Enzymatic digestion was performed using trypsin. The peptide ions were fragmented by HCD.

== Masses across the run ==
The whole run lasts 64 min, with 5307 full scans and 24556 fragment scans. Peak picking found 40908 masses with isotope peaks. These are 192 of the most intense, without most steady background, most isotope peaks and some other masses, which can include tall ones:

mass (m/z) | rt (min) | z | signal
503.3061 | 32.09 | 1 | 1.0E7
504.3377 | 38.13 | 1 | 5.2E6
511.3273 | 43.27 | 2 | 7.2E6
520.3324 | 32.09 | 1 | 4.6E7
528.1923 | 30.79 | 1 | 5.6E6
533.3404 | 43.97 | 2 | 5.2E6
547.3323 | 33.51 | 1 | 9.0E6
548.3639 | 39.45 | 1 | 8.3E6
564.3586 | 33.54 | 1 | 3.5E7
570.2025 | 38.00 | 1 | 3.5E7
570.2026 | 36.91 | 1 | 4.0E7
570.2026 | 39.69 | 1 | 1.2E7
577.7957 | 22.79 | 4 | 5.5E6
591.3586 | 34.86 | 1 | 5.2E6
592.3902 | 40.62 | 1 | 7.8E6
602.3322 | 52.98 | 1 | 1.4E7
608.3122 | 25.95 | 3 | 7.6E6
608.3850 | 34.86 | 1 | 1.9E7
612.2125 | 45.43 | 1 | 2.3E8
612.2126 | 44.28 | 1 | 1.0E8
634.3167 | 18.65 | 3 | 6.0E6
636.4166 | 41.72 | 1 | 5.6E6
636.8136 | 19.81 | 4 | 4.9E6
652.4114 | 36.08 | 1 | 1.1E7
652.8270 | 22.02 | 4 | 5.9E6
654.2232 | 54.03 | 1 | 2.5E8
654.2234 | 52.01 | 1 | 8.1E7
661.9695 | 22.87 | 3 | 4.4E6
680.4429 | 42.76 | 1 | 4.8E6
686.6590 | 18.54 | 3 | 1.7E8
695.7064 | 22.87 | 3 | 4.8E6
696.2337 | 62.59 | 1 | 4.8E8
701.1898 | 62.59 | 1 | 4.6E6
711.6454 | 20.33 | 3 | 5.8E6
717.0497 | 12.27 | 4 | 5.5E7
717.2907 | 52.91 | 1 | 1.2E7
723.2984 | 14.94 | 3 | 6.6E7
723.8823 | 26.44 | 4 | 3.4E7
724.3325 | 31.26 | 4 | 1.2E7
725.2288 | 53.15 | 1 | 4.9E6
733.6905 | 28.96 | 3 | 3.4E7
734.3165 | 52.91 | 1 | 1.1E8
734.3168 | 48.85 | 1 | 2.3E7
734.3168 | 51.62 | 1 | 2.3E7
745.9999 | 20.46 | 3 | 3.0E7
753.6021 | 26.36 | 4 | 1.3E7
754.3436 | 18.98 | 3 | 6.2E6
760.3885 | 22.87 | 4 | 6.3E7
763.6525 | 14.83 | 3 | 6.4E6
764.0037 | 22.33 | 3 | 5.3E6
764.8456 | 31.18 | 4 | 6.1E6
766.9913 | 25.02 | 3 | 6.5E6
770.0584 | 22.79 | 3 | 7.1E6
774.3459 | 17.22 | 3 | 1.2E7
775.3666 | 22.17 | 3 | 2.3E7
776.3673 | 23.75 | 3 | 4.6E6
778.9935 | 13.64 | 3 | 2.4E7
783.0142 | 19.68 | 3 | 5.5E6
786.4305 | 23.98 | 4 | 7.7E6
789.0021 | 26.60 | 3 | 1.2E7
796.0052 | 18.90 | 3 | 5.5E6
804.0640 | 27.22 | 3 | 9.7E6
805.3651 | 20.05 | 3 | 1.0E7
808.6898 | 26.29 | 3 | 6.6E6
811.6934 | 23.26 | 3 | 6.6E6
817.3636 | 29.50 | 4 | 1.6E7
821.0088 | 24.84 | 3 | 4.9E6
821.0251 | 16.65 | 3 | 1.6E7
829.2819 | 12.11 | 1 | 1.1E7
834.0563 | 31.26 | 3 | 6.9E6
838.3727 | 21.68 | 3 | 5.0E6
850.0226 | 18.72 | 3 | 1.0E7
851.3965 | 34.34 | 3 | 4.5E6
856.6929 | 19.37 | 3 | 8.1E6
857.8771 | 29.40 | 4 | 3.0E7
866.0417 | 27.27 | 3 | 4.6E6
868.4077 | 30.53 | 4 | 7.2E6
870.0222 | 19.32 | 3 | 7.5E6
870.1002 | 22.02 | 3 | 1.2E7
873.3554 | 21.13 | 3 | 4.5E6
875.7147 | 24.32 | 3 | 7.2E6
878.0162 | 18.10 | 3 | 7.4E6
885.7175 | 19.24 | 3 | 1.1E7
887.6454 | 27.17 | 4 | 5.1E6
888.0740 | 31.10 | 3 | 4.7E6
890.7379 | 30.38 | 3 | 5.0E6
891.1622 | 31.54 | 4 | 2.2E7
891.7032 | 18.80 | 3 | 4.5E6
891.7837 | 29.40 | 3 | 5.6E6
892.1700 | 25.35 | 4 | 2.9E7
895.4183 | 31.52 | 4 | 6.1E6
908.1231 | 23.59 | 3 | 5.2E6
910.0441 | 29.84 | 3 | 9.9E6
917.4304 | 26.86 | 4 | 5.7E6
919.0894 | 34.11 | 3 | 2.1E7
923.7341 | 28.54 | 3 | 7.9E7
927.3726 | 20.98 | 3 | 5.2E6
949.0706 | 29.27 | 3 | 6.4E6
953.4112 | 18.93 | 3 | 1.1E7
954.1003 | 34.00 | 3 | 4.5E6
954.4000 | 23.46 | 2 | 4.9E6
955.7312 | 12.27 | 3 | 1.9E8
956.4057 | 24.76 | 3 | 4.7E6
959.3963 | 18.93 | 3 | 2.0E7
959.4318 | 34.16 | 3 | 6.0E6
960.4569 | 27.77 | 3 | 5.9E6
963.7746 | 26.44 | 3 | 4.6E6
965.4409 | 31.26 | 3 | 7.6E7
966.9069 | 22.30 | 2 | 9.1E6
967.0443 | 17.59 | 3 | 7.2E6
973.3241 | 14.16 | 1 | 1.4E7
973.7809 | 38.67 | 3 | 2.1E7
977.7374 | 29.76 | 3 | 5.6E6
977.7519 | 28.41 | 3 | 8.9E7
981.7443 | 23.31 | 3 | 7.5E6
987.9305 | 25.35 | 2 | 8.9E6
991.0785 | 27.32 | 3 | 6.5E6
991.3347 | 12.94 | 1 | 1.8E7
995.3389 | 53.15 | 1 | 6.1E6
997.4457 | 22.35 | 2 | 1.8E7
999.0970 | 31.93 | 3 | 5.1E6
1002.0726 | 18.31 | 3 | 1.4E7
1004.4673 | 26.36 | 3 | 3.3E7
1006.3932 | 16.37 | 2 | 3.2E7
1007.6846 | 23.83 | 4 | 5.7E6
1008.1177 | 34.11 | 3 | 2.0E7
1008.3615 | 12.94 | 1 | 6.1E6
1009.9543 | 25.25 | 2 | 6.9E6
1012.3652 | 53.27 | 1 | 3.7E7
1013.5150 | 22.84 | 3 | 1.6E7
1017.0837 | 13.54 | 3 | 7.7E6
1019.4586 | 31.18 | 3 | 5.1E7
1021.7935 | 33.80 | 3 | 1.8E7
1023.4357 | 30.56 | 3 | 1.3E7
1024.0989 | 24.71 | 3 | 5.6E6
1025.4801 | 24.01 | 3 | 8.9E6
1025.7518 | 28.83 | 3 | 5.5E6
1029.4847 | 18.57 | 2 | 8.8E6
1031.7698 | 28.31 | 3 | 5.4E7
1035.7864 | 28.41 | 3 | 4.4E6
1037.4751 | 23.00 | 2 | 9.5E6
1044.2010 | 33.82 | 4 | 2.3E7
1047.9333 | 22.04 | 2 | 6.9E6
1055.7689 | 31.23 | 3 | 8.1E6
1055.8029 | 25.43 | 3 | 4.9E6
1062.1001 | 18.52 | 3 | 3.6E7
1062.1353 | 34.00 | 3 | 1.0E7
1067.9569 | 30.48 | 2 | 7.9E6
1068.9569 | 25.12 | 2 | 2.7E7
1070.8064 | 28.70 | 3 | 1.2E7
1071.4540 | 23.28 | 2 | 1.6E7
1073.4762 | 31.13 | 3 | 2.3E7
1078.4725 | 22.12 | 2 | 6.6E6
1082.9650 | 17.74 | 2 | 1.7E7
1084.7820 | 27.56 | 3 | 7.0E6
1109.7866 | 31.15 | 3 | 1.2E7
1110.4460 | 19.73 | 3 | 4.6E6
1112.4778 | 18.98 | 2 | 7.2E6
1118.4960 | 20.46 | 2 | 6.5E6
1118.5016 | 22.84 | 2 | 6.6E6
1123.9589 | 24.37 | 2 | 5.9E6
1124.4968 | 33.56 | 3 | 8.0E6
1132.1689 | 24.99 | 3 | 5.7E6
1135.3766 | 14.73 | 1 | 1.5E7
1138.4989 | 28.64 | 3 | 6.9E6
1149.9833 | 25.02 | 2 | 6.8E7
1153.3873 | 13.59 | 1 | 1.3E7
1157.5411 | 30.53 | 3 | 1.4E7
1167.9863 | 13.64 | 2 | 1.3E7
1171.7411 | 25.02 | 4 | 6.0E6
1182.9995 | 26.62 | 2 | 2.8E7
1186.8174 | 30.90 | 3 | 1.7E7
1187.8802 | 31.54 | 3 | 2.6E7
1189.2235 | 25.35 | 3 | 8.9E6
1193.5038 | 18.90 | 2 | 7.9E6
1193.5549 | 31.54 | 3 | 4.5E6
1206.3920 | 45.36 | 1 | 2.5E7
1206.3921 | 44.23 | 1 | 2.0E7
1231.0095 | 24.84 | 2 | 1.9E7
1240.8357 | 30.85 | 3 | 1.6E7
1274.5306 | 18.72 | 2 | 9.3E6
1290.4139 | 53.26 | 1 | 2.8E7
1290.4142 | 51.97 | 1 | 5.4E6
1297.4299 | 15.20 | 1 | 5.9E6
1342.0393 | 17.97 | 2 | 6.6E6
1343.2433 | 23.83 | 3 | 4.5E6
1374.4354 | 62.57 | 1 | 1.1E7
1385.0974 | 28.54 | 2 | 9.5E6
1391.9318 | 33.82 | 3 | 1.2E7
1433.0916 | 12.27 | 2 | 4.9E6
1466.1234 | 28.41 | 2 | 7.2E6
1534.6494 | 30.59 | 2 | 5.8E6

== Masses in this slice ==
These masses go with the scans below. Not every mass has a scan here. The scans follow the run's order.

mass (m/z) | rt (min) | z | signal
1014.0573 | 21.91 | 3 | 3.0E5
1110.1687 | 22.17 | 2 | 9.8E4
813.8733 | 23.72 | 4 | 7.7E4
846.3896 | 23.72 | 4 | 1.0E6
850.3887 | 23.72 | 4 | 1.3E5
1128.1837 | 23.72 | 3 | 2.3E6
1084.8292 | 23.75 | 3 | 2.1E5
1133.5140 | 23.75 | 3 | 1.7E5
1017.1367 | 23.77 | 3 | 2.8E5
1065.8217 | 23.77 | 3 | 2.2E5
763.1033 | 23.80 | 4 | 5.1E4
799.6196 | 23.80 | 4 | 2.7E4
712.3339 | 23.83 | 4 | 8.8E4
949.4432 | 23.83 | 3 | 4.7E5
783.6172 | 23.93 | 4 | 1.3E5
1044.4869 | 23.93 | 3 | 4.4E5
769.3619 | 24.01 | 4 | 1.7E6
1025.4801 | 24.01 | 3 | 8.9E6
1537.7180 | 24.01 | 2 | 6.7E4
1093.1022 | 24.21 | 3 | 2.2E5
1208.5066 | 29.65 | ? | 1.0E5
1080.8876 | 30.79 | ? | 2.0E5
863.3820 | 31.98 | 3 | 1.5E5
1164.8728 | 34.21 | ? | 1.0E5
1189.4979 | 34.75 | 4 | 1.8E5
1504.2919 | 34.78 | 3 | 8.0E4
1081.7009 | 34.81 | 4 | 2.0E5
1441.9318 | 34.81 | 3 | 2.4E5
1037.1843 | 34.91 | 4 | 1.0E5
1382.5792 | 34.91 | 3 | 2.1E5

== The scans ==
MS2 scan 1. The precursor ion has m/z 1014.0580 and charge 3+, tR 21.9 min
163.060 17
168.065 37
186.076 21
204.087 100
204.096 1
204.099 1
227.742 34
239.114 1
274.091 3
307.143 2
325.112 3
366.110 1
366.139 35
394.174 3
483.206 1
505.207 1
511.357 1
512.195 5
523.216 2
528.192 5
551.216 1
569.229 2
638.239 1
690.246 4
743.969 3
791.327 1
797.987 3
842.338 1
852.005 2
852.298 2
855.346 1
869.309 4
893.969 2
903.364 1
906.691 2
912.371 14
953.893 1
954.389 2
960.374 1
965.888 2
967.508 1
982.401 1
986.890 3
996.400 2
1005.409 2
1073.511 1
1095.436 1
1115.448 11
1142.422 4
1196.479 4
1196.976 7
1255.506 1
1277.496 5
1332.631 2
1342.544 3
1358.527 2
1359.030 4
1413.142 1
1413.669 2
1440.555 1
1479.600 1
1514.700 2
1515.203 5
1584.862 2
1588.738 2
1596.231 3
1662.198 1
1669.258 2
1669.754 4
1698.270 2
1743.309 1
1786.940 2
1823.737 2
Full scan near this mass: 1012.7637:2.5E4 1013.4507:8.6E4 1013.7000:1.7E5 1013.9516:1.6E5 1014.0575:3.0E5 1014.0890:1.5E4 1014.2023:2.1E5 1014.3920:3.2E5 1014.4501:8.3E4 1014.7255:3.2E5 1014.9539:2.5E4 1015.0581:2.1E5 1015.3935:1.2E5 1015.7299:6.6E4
Ranking:
- NETHSIC[Carbamidomethyl]LAC[Carbamidomethyl]DESC[Carbamidomethyl]K plus an N-glycan near 1216 Da; its composition is open: 90%
Labelled peaks: HexNAc-2H2O = 168.07, HexNAc-H2O = 186.08, HexNAc = 204.09, internal TH = 239.11, y2 = 307.14, HexHexNAc = 366.14, y3 = 394.17, y4-H2O = 505.21, y4 = 523.22, Hex2HexNAc = 528.19, b5-H2O = 551.22, b5 = 569.23, y5 = 638.24, Y2 3+ = 743.97, Y3 3+ = 797.99, b7 = 842.34, Y4 3+ = 852.01, y14 2+ = 855.35, y7 = 869.31, Y0 2+ = 912.37, y8 = 982.40, Y2 2+ = 1115.45, y9 = 1142.42, Y3 2+ = 1196.48, Y3 2+ isotope = 1196.98, y10 = 1255.51, Y4 2+ = 1277.50, y11 = 1342.54, Y5 2+ = 1358.53, Y5 2+ isotope = 1359.03, y12 = 1479.60, Y0 = 1823.74

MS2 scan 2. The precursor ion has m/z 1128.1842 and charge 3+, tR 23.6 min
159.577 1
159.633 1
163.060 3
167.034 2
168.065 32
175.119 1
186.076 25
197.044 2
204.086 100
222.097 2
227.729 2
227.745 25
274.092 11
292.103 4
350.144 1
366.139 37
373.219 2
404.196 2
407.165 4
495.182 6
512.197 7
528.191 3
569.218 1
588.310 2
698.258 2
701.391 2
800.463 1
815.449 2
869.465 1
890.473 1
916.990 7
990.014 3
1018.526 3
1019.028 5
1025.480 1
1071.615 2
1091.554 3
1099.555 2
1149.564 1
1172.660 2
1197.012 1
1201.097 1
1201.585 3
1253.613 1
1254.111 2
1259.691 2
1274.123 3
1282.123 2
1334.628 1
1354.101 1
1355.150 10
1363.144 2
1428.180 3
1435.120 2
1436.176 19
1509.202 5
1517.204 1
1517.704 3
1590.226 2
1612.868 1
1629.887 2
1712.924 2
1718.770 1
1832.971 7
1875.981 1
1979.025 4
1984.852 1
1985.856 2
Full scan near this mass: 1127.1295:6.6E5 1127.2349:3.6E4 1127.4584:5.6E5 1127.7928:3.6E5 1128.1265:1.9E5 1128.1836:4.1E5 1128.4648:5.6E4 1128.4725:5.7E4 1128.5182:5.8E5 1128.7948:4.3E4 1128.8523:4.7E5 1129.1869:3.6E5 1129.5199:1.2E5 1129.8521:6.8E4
Ranking:
- GKANSTGTLVITNPTR plus an N-glycan near 1753 Da; its composition is open: 90%
Labelled peaks: HexNAc-2H2O = 168.07, y1 = 175.12, HexNAc-H2O = 186.08, HexNAc = 204.09, HexHexNAc = 366.14, y3 = 373.22, HexHexNAcFuc = 512.20, Hex2HexNAc = 528.19, y5 = 588.31, y6 = 701.39, y7 = 800.46, Y0 2+ = 815.45, Y1 2+ = 916.99, Y1+Fuc 2+ = 990.01, Y2 2+ = 1018.53, Y2 2+ isotope = 1019.03, y10 = 1071.62, Y2+Fuc 2+ = 1091.55, Y3 2+ = 1099.56, y11 = 1172.66, y12 = 1259.69, Y0 = 1629.89, Y1 = 1832.97, Y1+Fuc = 1979.03

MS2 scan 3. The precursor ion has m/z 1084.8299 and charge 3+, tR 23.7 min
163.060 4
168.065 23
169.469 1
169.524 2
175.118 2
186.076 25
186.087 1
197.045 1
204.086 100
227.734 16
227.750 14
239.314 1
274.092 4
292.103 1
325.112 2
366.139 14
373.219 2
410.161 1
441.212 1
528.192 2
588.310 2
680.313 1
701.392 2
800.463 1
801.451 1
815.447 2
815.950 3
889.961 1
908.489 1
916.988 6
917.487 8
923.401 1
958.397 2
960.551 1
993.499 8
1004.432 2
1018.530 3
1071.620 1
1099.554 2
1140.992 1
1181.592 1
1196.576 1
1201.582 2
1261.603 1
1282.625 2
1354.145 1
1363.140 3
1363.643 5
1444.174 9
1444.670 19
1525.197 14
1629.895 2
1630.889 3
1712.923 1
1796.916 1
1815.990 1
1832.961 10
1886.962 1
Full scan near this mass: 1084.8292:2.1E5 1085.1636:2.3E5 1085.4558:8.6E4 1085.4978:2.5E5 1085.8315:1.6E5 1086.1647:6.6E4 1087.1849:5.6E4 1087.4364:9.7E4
Ranking:
- GKANSTGTLVITNPTR plus an N-glycan near 1623 Da; its composition is open: 90%
Labelled peaks: HexNAc-2H2O = 168.07, y1 = 175.12, HexNAc-H2O = 186.08, internal AN = 186.09, HexNAc = 204.09, HexHexNAc = 366.14, y3 = 373.22, b5-NH3 = 441.21, Hex2HexNAc = 528.19, y5 = 588.31, y6 = 701.39, y7 = 800.46, Y0 2+ = 815.45, Y0 2+ isotope = 815.95, Y1 2+ = 916.99, Y1 2+ isotope = 917.49, Y2 2+ = 1018.53, y10 = 1071.62, Y3 2+ = 1099.55, Y5 2+ = 1261.60, Y0 = 1629.90, Y0 isotope = 1630.89, Y1 = 1832.96

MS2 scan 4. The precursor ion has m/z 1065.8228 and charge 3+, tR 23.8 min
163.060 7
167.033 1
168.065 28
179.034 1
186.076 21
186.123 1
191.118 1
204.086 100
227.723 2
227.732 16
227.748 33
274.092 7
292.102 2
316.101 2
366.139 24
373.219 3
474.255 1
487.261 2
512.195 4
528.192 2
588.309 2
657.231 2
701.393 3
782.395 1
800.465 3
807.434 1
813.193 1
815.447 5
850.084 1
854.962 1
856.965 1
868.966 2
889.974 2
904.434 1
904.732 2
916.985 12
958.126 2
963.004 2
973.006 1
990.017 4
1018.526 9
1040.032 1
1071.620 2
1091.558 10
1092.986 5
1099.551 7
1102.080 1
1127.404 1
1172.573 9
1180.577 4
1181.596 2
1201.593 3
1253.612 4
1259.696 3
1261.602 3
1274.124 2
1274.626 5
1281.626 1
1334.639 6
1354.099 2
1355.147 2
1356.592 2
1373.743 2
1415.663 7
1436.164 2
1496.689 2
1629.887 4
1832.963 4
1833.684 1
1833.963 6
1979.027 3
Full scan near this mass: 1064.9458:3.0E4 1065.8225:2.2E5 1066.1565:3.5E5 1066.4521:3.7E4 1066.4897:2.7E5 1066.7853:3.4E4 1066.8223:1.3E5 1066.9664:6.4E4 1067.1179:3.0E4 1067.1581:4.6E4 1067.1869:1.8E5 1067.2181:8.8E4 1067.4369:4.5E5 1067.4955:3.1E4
Ranking:
- GKANSTGTLVITNPTR carrying about 1566 Da of N-glycan of unsettled composition: 90%
Labelled peaks: HexNAc-2H2O = 168.07, HexNAc-H2O = 186.08, b2 = 186.12, HexNAc = 204.09, HexHexNAc = 366.14, y3 = 373.22, y4 = 487.26, HexHexNAcFuc = 512.20, Hex2HexNAc = 528.19, y5 = 588.31, y6 = 701.39, y7 = 800.47, Y0 2+ = 815.45, Y1 2+ = 916.99, Y1+Fuc 2+ = 990.02, Y2 2+ = 1018.53, y10 = 1071.62, Y2+Fuc 2+ = 1091.56, Y3 2+ = 1099.55, Y4 2+ = 1180.58, y12 = 1259.70, Y5 2+ = 1261.60, y13 = 1373.74, Y0 = 1629.89, Y1 = 1832.96, Y1 isotope = 1833.96, Y1+Fuc = 1979.03

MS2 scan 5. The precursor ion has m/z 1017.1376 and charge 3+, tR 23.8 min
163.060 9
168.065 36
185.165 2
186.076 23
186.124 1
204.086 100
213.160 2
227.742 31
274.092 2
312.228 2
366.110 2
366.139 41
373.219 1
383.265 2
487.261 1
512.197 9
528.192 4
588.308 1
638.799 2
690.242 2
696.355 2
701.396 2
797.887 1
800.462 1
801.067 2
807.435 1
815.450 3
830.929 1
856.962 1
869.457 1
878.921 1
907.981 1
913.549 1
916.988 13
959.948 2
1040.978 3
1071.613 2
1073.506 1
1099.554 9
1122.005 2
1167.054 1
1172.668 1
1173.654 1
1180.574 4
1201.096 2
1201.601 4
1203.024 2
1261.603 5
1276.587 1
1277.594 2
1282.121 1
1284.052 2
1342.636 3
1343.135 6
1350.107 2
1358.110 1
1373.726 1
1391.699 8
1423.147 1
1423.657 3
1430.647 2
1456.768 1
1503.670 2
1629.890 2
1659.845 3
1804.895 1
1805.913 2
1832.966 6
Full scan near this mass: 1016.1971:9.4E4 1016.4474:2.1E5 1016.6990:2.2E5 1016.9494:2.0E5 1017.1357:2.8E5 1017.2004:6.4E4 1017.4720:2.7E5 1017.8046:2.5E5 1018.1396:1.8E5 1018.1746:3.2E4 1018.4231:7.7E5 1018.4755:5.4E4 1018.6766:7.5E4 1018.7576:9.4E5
Ranking:
- GKANSTGTLVITNPTR plus an N-glycan near 1420 Da; its composition is open: 90%
Labelled peaks: HexNAc-2H2O = 168.07, internal LV-CO = 185.17, HexNAc-H2O = 186.08, b2 = 186.12, HexNAc = 204.09, internal LV = 213.16, HexHexNAc = 366.14, y3 = 373.22, y4 = 487.26, Hex2HexNAc = 528.19, y5 = 588.31, y6 = 701.40, y7 = 800.46, Y0 2+ = 815.45, y8 = 913.55, Y1 2+ = 916.99, y10 = 1071.61, Y3 2+ = 1099.55, y11 = 1172.67, Y4 2+ = 1180.57, Y5 2+ = 1261.60, y13 = 1373.73, Y0 = 1629.89, Y1 = 1832.97

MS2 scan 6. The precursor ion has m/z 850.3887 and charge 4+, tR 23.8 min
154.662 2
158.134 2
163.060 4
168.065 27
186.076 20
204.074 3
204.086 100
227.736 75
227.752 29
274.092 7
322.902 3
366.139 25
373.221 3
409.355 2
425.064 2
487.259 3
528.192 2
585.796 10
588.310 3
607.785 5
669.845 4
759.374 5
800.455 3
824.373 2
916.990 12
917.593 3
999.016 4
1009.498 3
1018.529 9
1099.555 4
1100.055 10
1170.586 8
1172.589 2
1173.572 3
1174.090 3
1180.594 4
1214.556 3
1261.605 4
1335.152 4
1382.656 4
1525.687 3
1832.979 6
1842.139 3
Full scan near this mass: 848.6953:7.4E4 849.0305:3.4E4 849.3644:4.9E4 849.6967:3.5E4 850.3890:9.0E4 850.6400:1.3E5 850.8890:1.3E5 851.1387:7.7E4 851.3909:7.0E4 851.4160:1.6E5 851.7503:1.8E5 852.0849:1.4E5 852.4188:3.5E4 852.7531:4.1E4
Ranking:
- GKANSTGTLVITNPTR, glycosylated (about 1769 Da of glycan, composition uncertain): 90%
Labelled peaks: HexNAc-2H2O = 168.07, HexNAc-H2O = 186.08, HexNAc = 204.09, HexHexNAc = 366.14, y3 = 373.22, y4 = 487.26, Hex2HexNAc = 528.19, y5 = 588.31, y7 = 800.46, Y1 2+ = 916.99, Y2 2+ = 1018.53, Y3 2+ = 1099.56, Y3 2+ isotope = 1100.06, Y4 2+ = 1180.59, Y5 2+ = 1261.61, Y1 = 1832.98

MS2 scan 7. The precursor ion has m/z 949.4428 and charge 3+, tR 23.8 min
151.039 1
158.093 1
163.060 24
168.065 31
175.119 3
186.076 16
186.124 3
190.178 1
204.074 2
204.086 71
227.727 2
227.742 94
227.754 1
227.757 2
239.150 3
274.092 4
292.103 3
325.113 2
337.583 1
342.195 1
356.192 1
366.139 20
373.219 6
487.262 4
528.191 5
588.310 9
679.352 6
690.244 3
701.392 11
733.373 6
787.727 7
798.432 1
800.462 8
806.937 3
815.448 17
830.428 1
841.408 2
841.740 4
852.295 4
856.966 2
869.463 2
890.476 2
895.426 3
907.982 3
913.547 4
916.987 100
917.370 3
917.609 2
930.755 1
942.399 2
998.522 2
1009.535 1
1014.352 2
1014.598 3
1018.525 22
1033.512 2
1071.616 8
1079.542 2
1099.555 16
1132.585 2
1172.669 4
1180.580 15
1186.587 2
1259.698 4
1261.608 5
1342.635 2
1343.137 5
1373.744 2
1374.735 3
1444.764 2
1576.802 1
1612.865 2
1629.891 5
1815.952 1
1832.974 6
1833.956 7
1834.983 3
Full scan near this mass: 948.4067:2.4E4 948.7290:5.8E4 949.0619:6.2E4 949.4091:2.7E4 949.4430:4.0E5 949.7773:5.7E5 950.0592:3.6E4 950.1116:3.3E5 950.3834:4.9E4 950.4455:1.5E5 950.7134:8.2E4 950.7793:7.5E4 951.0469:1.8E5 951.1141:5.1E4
Ranking:
- GKANSTGTLVITNPTR plus an N-glycan near 1216 Da; its composition is open: 90%
Labelled peaks: y1-NH3 = 158.09, HexNAc-2H2O = 168.07, y1 = 175.12, HexNAc-H2O = 186.08, b2 = 186.12, HexNAc = 204.09, b3-H2O = 239.15, y6-H2O 2+ = 342.20, y3-NH3 = 356.19, HexHexNAc = 366.14, y3 = 373.22, y4 = 487.26, Hex2HexNAc = 528.19, y5 = 588.31, Y2 3+ = 679.35, y6 = 701.39, Y3 3+ = 733.37, y7 = 800.46, Y0 2+ = 815.45, b9 = 830.43, Y5 3+ = 841.41, Y5 3+ isotope = 841.74, y8 = 913.55, Y1 2+ = 916.99, y9 = 1014.60, Y2 2+ = 1018.53, y10 = 1071.62, Y3 2+ = 1099.56, y11 = 1172.67, Y4 2+ = 1180.58, y12 = 1259.70, Y5 2+ = 1261.61, y13 = 1373.74, y14 = 1444.76, Y0 = 1629.89, Y1 = 1832.97

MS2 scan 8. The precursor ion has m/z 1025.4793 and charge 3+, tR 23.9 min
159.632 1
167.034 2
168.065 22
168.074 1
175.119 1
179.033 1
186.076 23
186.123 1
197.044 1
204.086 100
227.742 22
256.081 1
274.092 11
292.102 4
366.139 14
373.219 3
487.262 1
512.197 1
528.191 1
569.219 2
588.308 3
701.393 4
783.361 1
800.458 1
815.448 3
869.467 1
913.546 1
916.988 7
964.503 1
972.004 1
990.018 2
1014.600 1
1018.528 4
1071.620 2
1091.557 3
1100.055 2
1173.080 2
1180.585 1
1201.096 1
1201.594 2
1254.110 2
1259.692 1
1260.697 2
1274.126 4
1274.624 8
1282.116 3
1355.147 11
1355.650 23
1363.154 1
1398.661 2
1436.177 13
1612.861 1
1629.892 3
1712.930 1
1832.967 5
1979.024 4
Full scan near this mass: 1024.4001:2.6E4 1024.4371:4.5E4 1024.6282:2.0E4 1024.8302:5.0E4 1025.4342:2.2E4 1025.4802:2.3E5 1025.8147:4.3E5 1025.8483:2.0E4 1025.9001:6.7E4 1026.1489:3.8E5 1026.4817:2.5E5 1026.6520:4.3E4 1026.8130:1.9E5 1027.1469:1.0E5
Ranking:
- GKANSTGTLVITNPTR, glycosylated (about 1445 Da of glycan, composition uncertain): 90%
Labelled peaks: HexNAc-2H2O = 168.07, y1 = 175.12, HexNAc-H2O = 186.08, b2 = 186.12, HexNAc = 204.09, HexHexNAc = 366.14, y3 = 373.22, y4 = 487.26, HexHexNAcFuc = 512.20, Hex2HexNAc = 528.19, y5 = 588.31, y6 = 701.39, y7 = 800.46, Y0 2+ = 815.45, y8 = 913.55, Y1 2+ = 916.99, Y1+Fuc 2+ = 990.02, y9 = 1014.60, Y2 2+ = 1018.53, y10 = 1071.62, Y2+Fuc 2+ = 1091.56, Y4 2+ = 1180.59, y12 = 1259.69, y12 isotope = 1260.70, Y0 = 1629.89, Y1 = 1832.97, Y1+Fuc = 1979.02

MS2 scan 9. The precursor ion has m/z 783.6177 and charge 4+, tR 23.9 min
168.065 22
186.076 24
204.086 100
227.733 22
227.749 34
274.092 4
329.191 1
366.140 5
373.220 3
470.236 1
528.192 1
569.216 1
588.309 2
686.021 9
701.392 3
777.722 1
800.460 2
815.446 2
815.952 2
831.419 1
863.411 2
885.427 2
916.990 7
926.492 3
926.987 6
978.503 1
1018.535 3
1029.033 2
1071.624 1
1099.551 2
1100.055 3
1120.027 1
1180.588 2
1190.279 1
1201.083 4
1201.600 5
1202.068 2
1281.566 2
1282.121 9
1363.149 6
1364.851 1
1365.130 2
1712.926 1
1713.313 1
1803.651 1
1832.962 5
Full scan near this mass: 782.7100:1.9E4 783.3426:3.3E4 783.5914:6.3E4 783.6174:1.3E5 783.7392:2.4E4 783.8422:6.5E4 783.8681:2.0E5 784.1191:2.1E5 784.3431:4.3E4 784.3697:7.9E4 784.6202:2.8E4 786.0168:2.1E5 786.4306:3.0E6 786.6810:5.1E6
Ranking:
- GKAN[Glycan:HexNAc5Hex3]STGTLVITNPTR: 90%
Labelled peaks: HexNAc-2H2O = 168.07, HexNAc-H2O = 186.08, HexNAc = 204.09, HexHexNAc = 366.14, y3 = 373.22, y4-NH3 = 470.24, Hex2HexNAc = 528.19, y5 = 588.31, y6 = 701.39, y7 = 800.46, Y0 2+ = 815.45, Y0 2+ isotope = 815.95, Y1 2+ = 916.99, Y2 2+ = 1018.54, Y3 2+ = 1099.55, Y3 2+ isotope = 1100.06, Y4 2+ = 1180.59, Y1 = 1832.96

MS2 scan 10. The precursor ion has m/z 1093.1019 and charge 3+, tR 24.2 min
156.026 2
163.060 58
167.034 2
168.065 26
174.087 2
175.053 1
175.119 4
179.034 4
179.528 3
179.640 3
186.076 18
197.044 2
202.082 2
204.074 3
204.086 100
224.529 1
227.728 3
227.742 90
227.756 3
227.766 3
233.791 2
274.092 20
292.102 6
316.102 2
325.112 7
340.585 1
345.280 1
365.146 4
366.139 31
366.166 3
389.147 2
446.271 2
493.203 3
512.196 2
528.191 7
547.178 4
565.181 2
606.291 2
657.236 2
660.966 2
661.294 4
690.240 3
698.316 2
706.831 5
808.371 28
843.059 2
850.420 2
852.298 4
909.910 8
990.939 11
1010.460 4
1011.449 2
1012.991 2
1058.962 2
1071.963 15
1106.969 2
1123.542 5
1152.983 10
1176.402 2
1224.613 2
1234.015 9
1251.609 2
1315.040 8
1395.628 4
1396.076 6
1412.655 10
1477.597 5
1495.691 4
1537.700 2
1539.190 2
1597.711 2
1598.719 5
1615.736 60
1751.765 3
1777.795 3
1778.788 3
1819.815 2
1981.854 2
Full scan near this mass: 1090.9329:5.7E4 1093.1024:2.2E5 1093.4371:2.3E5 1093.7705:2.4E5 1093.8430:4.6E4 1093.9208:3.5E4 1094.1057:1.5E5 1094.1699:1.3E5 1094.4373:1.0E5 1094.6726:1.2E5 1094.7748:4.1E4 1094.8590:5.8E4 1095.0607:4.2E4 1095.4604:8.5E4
Ranking:
- NSYQLC[Carbamidomethyl]SNGTLR with an N-glycan of about 1865 Da, composition not settled: 90%
Labelled peaks: HexNAc-2H2O = 168.07, a2 = 174.09, y1 = 175.12, HexNAc-H2O = 186.08, b2 = 202.08, HexNAc = 204.09, b3 = 365.15, HexHexNAc = 366.14, y4 = 446.27, b4 = 493.20, Hex2HexNAc = 528.19, b5 = 606.29, Y3 3+ = 660.97, Y0 2+ = 706.83, Y1 2+ = 808.37, Y2 2+ = 909.91, Y3 2+ = 990.94, Y4 2+ = 1071.96, Y5 2+ = 1152.98, Y0 = 1412.66, Y1 = 1615.74

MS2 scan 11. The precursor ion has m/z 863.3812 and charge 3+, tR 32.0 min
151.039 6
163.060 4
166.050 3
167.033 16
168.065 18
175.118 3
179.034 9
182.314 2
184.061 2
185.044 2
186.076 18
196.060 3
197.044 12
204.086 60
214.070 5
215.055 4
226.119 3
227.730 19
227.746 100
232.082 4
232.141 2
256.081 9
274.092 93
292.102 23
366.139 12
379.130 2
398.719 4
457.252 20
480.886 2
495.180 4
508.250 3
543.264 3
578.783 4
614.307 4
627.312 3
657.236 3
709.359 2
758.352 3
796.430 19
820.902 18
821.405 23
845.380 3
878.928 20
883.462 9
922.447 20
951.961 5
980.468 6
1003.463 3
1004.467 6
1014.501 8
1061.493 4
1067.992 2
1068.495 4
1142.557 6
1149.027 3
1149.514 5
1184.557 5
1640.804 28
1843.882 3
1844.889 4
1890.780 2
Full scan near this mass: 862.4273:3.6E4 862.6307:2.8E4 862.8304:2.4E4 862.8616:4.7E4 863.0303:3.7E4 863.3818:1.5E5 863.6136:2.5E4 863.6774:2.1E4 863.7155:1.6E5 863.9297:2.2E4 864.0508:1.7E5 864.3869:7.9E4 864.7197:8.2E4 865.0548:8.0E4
Ranking:
- ASSGPVQMSPLEPQGR, carrying O-linked sugar of composition HexNAc1Hex1NeuAc2 (+947.323 Da) at an undetermined site: 90%
Labelled peaks: HexNAc-2H2O = 168.07, y1 = 175.12, HexNAc-H2O = 186.08, HexNAc = 204.09, internal PQ = 226.12, y2 = 232.14, NeuAc-H2O = 274.09, NeuAc = 292.10, HexHexNAc = 366.14, y7 2+ = 398.72, y4 = 457.25, b7 = 627.31, HexHexNAcNeuAc = 657.24, b8 = 758.35, y7 = 796.43, Y0 2+ = 820.90, Y0 2+ isotope = 821.41, b9 = 845.38, y8 = 883.46, Y1 2+ = 922.45, y9 = 1014.50, y10 = 1142.56, b12 = 1184.56, Y0 = 1640.80, Y1 = 1843.88, Y1 isotope = 1844.89

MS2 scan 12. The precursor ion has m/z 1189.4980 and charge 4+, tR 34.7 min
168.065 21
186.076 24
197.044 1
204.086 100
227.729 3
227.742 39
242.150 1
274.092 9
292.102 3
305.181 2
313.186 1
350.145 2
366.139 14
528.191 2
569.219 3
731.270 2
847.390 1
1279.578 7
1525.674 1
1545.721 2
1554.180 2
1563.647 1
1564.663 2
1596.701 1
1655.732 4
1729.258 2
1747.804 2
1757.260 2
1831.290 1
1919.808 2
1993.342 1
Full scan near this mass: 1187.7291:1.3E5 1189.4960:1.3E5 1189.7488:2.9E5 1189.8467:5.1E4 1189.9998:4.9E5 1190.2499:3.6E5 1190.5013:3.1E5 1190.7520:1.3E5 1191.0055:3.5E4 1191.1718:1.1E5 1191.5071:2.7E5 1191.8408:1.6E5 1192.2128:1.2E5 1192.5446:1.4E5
Ranking: no reliable match

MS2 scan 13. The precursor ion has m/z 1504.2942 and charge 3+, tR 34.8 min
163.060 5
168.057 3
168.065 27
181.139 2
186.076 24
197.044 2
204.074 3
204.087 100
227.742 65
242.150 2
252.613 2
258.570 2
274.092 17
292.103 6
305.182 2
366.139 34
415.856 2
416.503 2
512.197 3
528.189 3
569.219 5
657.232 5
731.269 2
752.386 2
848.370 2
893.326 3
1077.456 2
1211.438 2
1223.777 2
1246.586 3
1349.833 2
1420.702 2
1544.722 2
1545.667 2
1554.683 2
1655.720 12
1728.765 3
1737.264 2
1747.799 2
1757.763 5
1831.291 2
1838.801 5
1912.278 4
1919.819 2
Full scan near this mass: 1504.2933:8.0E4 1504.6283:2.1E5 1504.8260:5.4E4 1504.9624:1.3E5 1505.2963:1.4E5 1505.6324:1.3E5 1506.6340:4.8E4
Ranking: unidentified

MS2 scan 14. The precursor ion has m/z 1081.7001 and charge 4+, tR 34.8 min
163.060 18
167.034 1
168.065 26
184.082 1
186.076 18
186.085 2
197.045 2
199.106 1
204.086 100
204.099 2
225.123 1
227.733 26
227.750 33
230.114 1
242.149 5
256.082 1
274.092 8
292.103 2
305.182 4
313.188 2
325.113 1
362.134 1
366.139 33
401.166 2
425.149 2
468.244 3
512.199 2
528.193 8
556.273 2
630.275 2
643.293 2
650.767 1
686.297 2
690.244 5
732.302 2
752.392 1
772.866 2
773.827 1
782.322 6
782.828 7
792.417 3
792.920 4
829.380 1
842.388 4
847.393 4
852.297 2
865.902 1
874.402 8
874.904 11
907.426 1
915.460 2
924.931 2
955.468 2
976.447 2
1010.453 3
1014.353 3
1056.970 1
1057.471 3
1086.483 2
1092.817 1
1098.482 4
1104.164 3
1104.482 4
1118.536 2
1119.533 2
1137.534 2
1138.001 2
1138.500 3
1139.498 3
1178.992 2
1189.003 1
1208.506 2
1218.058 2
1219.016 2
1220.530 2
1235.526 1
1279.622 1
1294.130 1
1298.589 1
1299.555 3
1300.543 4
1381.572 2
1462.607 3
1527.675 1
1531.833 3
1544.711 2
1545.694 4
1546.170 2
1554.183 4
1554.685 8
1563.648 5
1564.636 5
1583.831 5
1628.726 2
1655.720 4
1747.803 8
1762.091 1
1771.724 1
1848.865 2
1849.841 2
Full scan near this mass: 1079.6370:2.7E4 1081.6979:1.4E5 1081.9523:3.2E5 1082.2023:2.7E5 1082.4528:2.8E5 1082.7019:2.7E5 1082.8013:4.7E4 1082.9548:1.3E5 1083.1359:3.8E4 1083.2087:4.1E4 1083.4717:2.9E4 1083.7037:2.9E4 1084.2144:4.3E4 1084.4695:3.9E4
Ranking:
- LQAQDSGFYEC[Carbamidomethyl]YTPSTDTQYLGNYSAK carrying about 1216 Da of N-glycan of unsettled composition: 90%
Labelled peaks: HexNAc-2H2O = 168.07, HexNAc-H2O = 186.08, internal TP = 199.11, HexNAc = 204.09, b2-NH3 = 225.12, internal TQ = 230.11, b2 = 242.15, y3 = 305.18, b3 = 313.19, HexHexNAc = 366.14, internal PSTD = 401.17, internal C[Carbamidomethyl]YT = 425.15, y4 = 468.24, Hex2HexNAc = 528.19, b5 = 556.27, internal PSTDTQ = 630.28, b6 = 643.29, y7 = 752.39, y14 2+ = 772.87, b8-H2O = 829.38, b8 = 847.39, y8 = 915.46, b9 = 1010.45, Y1 3+ = 1104.16, b10 = 1139.50, b12 = 1462.61, y14-NH3 = 1527.68, y14 = 1544.71, Y0 2+ = 1554.18, Y0 2+ isotope = 1554.69, b13 = 1563.65, y15-NH3 = 1628.73, Y1 2+ = 1655.72

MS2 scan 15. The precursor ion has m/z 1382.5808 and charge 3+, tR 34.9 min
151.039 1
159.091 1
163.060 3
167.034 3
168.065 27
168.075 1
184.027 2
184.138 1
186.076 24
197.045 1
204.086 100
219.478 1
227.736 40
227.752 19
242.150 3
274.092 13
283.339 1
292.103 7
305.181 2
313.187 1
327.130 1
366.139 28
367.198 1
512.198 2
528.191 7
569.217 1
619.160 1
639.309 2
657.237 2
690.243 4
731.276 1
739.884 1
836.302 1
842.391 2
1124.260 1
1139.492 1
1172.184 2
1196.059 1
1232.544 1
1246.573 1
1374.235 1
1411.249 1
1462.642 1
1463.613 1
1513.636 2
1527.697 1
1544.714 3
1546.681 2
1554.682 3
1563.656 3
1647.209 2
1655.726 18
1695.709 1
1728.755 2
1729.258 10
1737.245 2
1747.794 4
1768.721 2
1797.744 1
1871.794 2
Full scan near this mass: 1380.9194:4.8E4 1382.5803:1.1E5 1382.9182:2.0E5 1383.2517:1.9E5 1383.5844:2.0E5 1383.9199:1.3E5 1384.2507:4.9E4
Ranking:
- LQAQDSGFYEC[Carbamidomethyl]YTPSTDTQYLGNYSAK carrying about 1038 Da of N-glycan of unsettled composition: 90%
Labelled peaks: HexNAc-2H2O = 168.07, HexNAc-H2O = 186.08, HexNAc = 204.09, b2 = 242.15, y3 = 305.18, b3 = 313.19, HexHexNAc = 366.14, HexHexNAcFuc = 512.20, Hex2HexNAc = 528.19, y6 = 639.31, b10 = 1139.49, y14-NH3 = 1527.70, y14 = 1544.71, Y1 2+ = 1655.73, Y1+Fuc 2+ = 1728.76

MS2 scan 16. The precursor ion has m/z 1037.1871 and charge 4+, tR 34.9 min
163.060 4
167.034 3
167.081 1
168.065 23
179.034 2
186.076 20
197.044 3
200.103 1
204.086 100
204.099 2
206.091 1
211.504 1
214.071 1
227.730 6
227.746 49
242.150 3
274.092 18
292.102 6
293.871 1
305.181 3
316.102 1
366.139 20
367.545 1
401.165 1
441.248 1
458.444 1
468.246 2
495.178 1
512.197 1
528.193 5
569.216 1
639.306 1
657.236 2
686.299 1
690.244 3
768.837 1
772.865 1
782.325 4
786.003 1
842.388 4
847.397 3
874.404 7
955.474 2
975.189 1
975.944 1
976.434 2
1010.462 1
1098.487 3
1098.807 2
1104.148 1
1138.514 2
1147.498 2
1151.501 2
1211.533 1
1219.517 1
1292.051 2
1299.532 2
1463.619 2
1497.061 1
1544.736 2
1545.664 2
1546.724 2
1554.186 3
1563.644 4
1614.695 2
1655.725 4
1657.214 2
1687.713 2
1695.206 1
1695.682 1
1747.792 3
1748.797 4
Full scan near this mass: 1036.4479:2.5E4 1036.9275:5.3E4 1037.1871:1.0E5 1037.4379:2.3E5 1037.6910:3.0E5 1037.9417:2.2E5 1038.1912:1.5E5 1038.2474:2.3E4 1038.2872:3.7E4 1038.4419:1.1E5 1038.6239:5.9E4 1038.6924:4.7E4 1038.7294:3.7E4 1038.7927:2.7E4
Ranking:
- LQAQDSGFYEC[Carbamidomethyl]YTPSTDTQYLGNYSAK, glycosylated (about 1038 Da of glycan, composition uncertain): 90%
Labelled peaks: HexNAc-2H2O = 168.07, HexNAc-H2O = 186.08, internal QA = 200.10, HexNAc = 204.09, b2 = 242.15, y3 = 305.18, HexHexNAc = 366.14, internal PSTD = 401.17, b4 = 441.25, y4 = 468.25, HexHexNAcFuc = 512.20, Hex2HexNAc = 528.19, y6 = 639.31, y14 2+ = 772.87, b8 = 847.40, y17-H2O 2+ = 975.94, y17-NH3 2+ = 976.43, b9 = 1010.46, Y1 3+ = 1104.15, b11 = 1299.53, y14 = 1544.74, Y0 2+ = 1554.19, b13 = 1563.64, Y1 2+ = 1655.73

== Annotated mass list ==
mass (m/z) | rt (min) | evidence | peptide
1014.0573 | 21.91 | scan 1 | NETHSIC[Carbamidomethyl]LAC[Carbamidomethyl]DESC[Carbamidomethyl]K plus an N-glycan near 1216 Da; its composition is open
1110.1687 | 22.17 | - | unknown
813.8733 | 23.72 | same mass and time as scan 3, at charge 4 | GKANSTGTLVITNPTR carrying about 1623 Da of N-glycan of unsettled composition
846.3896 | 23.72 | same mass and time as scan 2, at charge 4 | GKANSTGTLVITNPTR plus an N-glycan near 1753 Da; its composition is open
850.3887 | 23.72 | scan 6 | GKANSTGTLVITNPTR, glycosylated (about 1769 Da of glycan, composition uncertain)
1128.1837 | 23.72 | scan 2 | GKANSTGTLVITNPTR plus an N-glycan near 1753 Da; its composition is open
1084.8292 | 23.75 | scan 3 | GKANSTGTLVITNPTR carrying about 1623 Da of N-glycan of unsettled composition
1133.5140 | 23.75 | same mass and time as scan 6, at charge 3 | GKANSTGTLVITNPTR with an N-glycan of about 1769 Da, composition not settled
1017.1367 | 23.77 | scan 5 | GKANSTGTLVITNPTR, glycosylated (about 1420 Da of glycan, composition uncertain)
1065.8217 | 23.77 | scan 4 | GKANSTGTLVITNPTR, glycosylated (about 1566 Da of glycan, composition uncertain)
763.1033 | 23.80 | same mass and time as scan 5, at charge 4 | GKANSTGTLVITNPTR plus an N-glycan near 1420 Da; its composition is open
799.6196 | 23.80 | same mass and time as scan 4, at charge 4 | GKANSTGTLVITNPTR, glycosylated (about 1566 Da of glycan, composition uncertain)
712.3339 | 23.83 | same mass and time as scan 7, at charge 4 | GKANSTGTLVITNPTR with an N-glycan of about 1216 Da, composition not settled
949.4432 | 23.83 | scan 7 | GKANSTGTLVITNPTR plus an N-glycan near 1216 Da; its composition is open
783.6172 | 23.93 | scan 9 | GKAN[Glycan:HexNAc5Hex3]STGTLVITNPTR
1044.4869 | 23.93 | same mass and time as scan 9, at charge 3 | GKAN[Glycan:HexNAc5Hex3]STGTLVITNPTR
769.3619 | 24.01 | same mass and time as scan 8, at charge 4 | GKANSTGTLVITNPTR plus an N-glycan near 1445 Da; its composition is open
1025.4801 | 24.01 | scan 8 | GKANSTGTLVITNPTR carrying about 1445 Da of N-glycan of unsettled composition
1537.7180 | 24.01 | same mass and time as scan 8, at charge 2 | GKANSTGTLVITNPTR with an N-glycan of about 1445 Da, composition not settled
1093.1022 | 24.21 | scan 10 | NSYQLC[Carbamidomethyl]SNGTLR carrying about 1865 Da of N-glycan of unsettled composition
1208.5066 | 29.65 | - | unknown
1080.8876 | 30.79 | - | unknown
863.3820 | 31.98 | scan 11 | ASSGPVQMSPLEPQGR and O-linked sugar of composition HexNAc1Hex1NeuAc2 (+947.323 Da), position not fixed by the fragments
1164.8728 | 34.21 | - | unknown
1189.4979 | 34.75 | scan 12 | unknown
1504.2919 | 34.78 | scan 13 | unknown
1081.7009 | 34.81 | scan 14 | LQAQDSGFYEC[Carbamidomethyl]YTPSTDTQYLGNYSAK carrying about 1216 Da of N-glycan of unsettled composition
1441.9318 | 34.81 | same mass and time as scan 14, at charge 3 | LQAQDSGFYEC[Carbamidomethyl]YTPSTDTQYLGNYSAK with an N-glycan of about 1216 Da, composition not settled
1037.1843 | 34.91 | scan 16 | LQAQDSGFYEC[Carbamidomethyl]YTPSTDTQYLGNYSAK, glycosylated (about 1038 Da of glycan, composition uncertain)
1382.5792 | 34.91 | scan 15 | LQAQDSGFYEC[Carbamidomethyl]YTPSTDTQYLGNYSAK carrying about 1038 Da of N-glycan of unsettled composition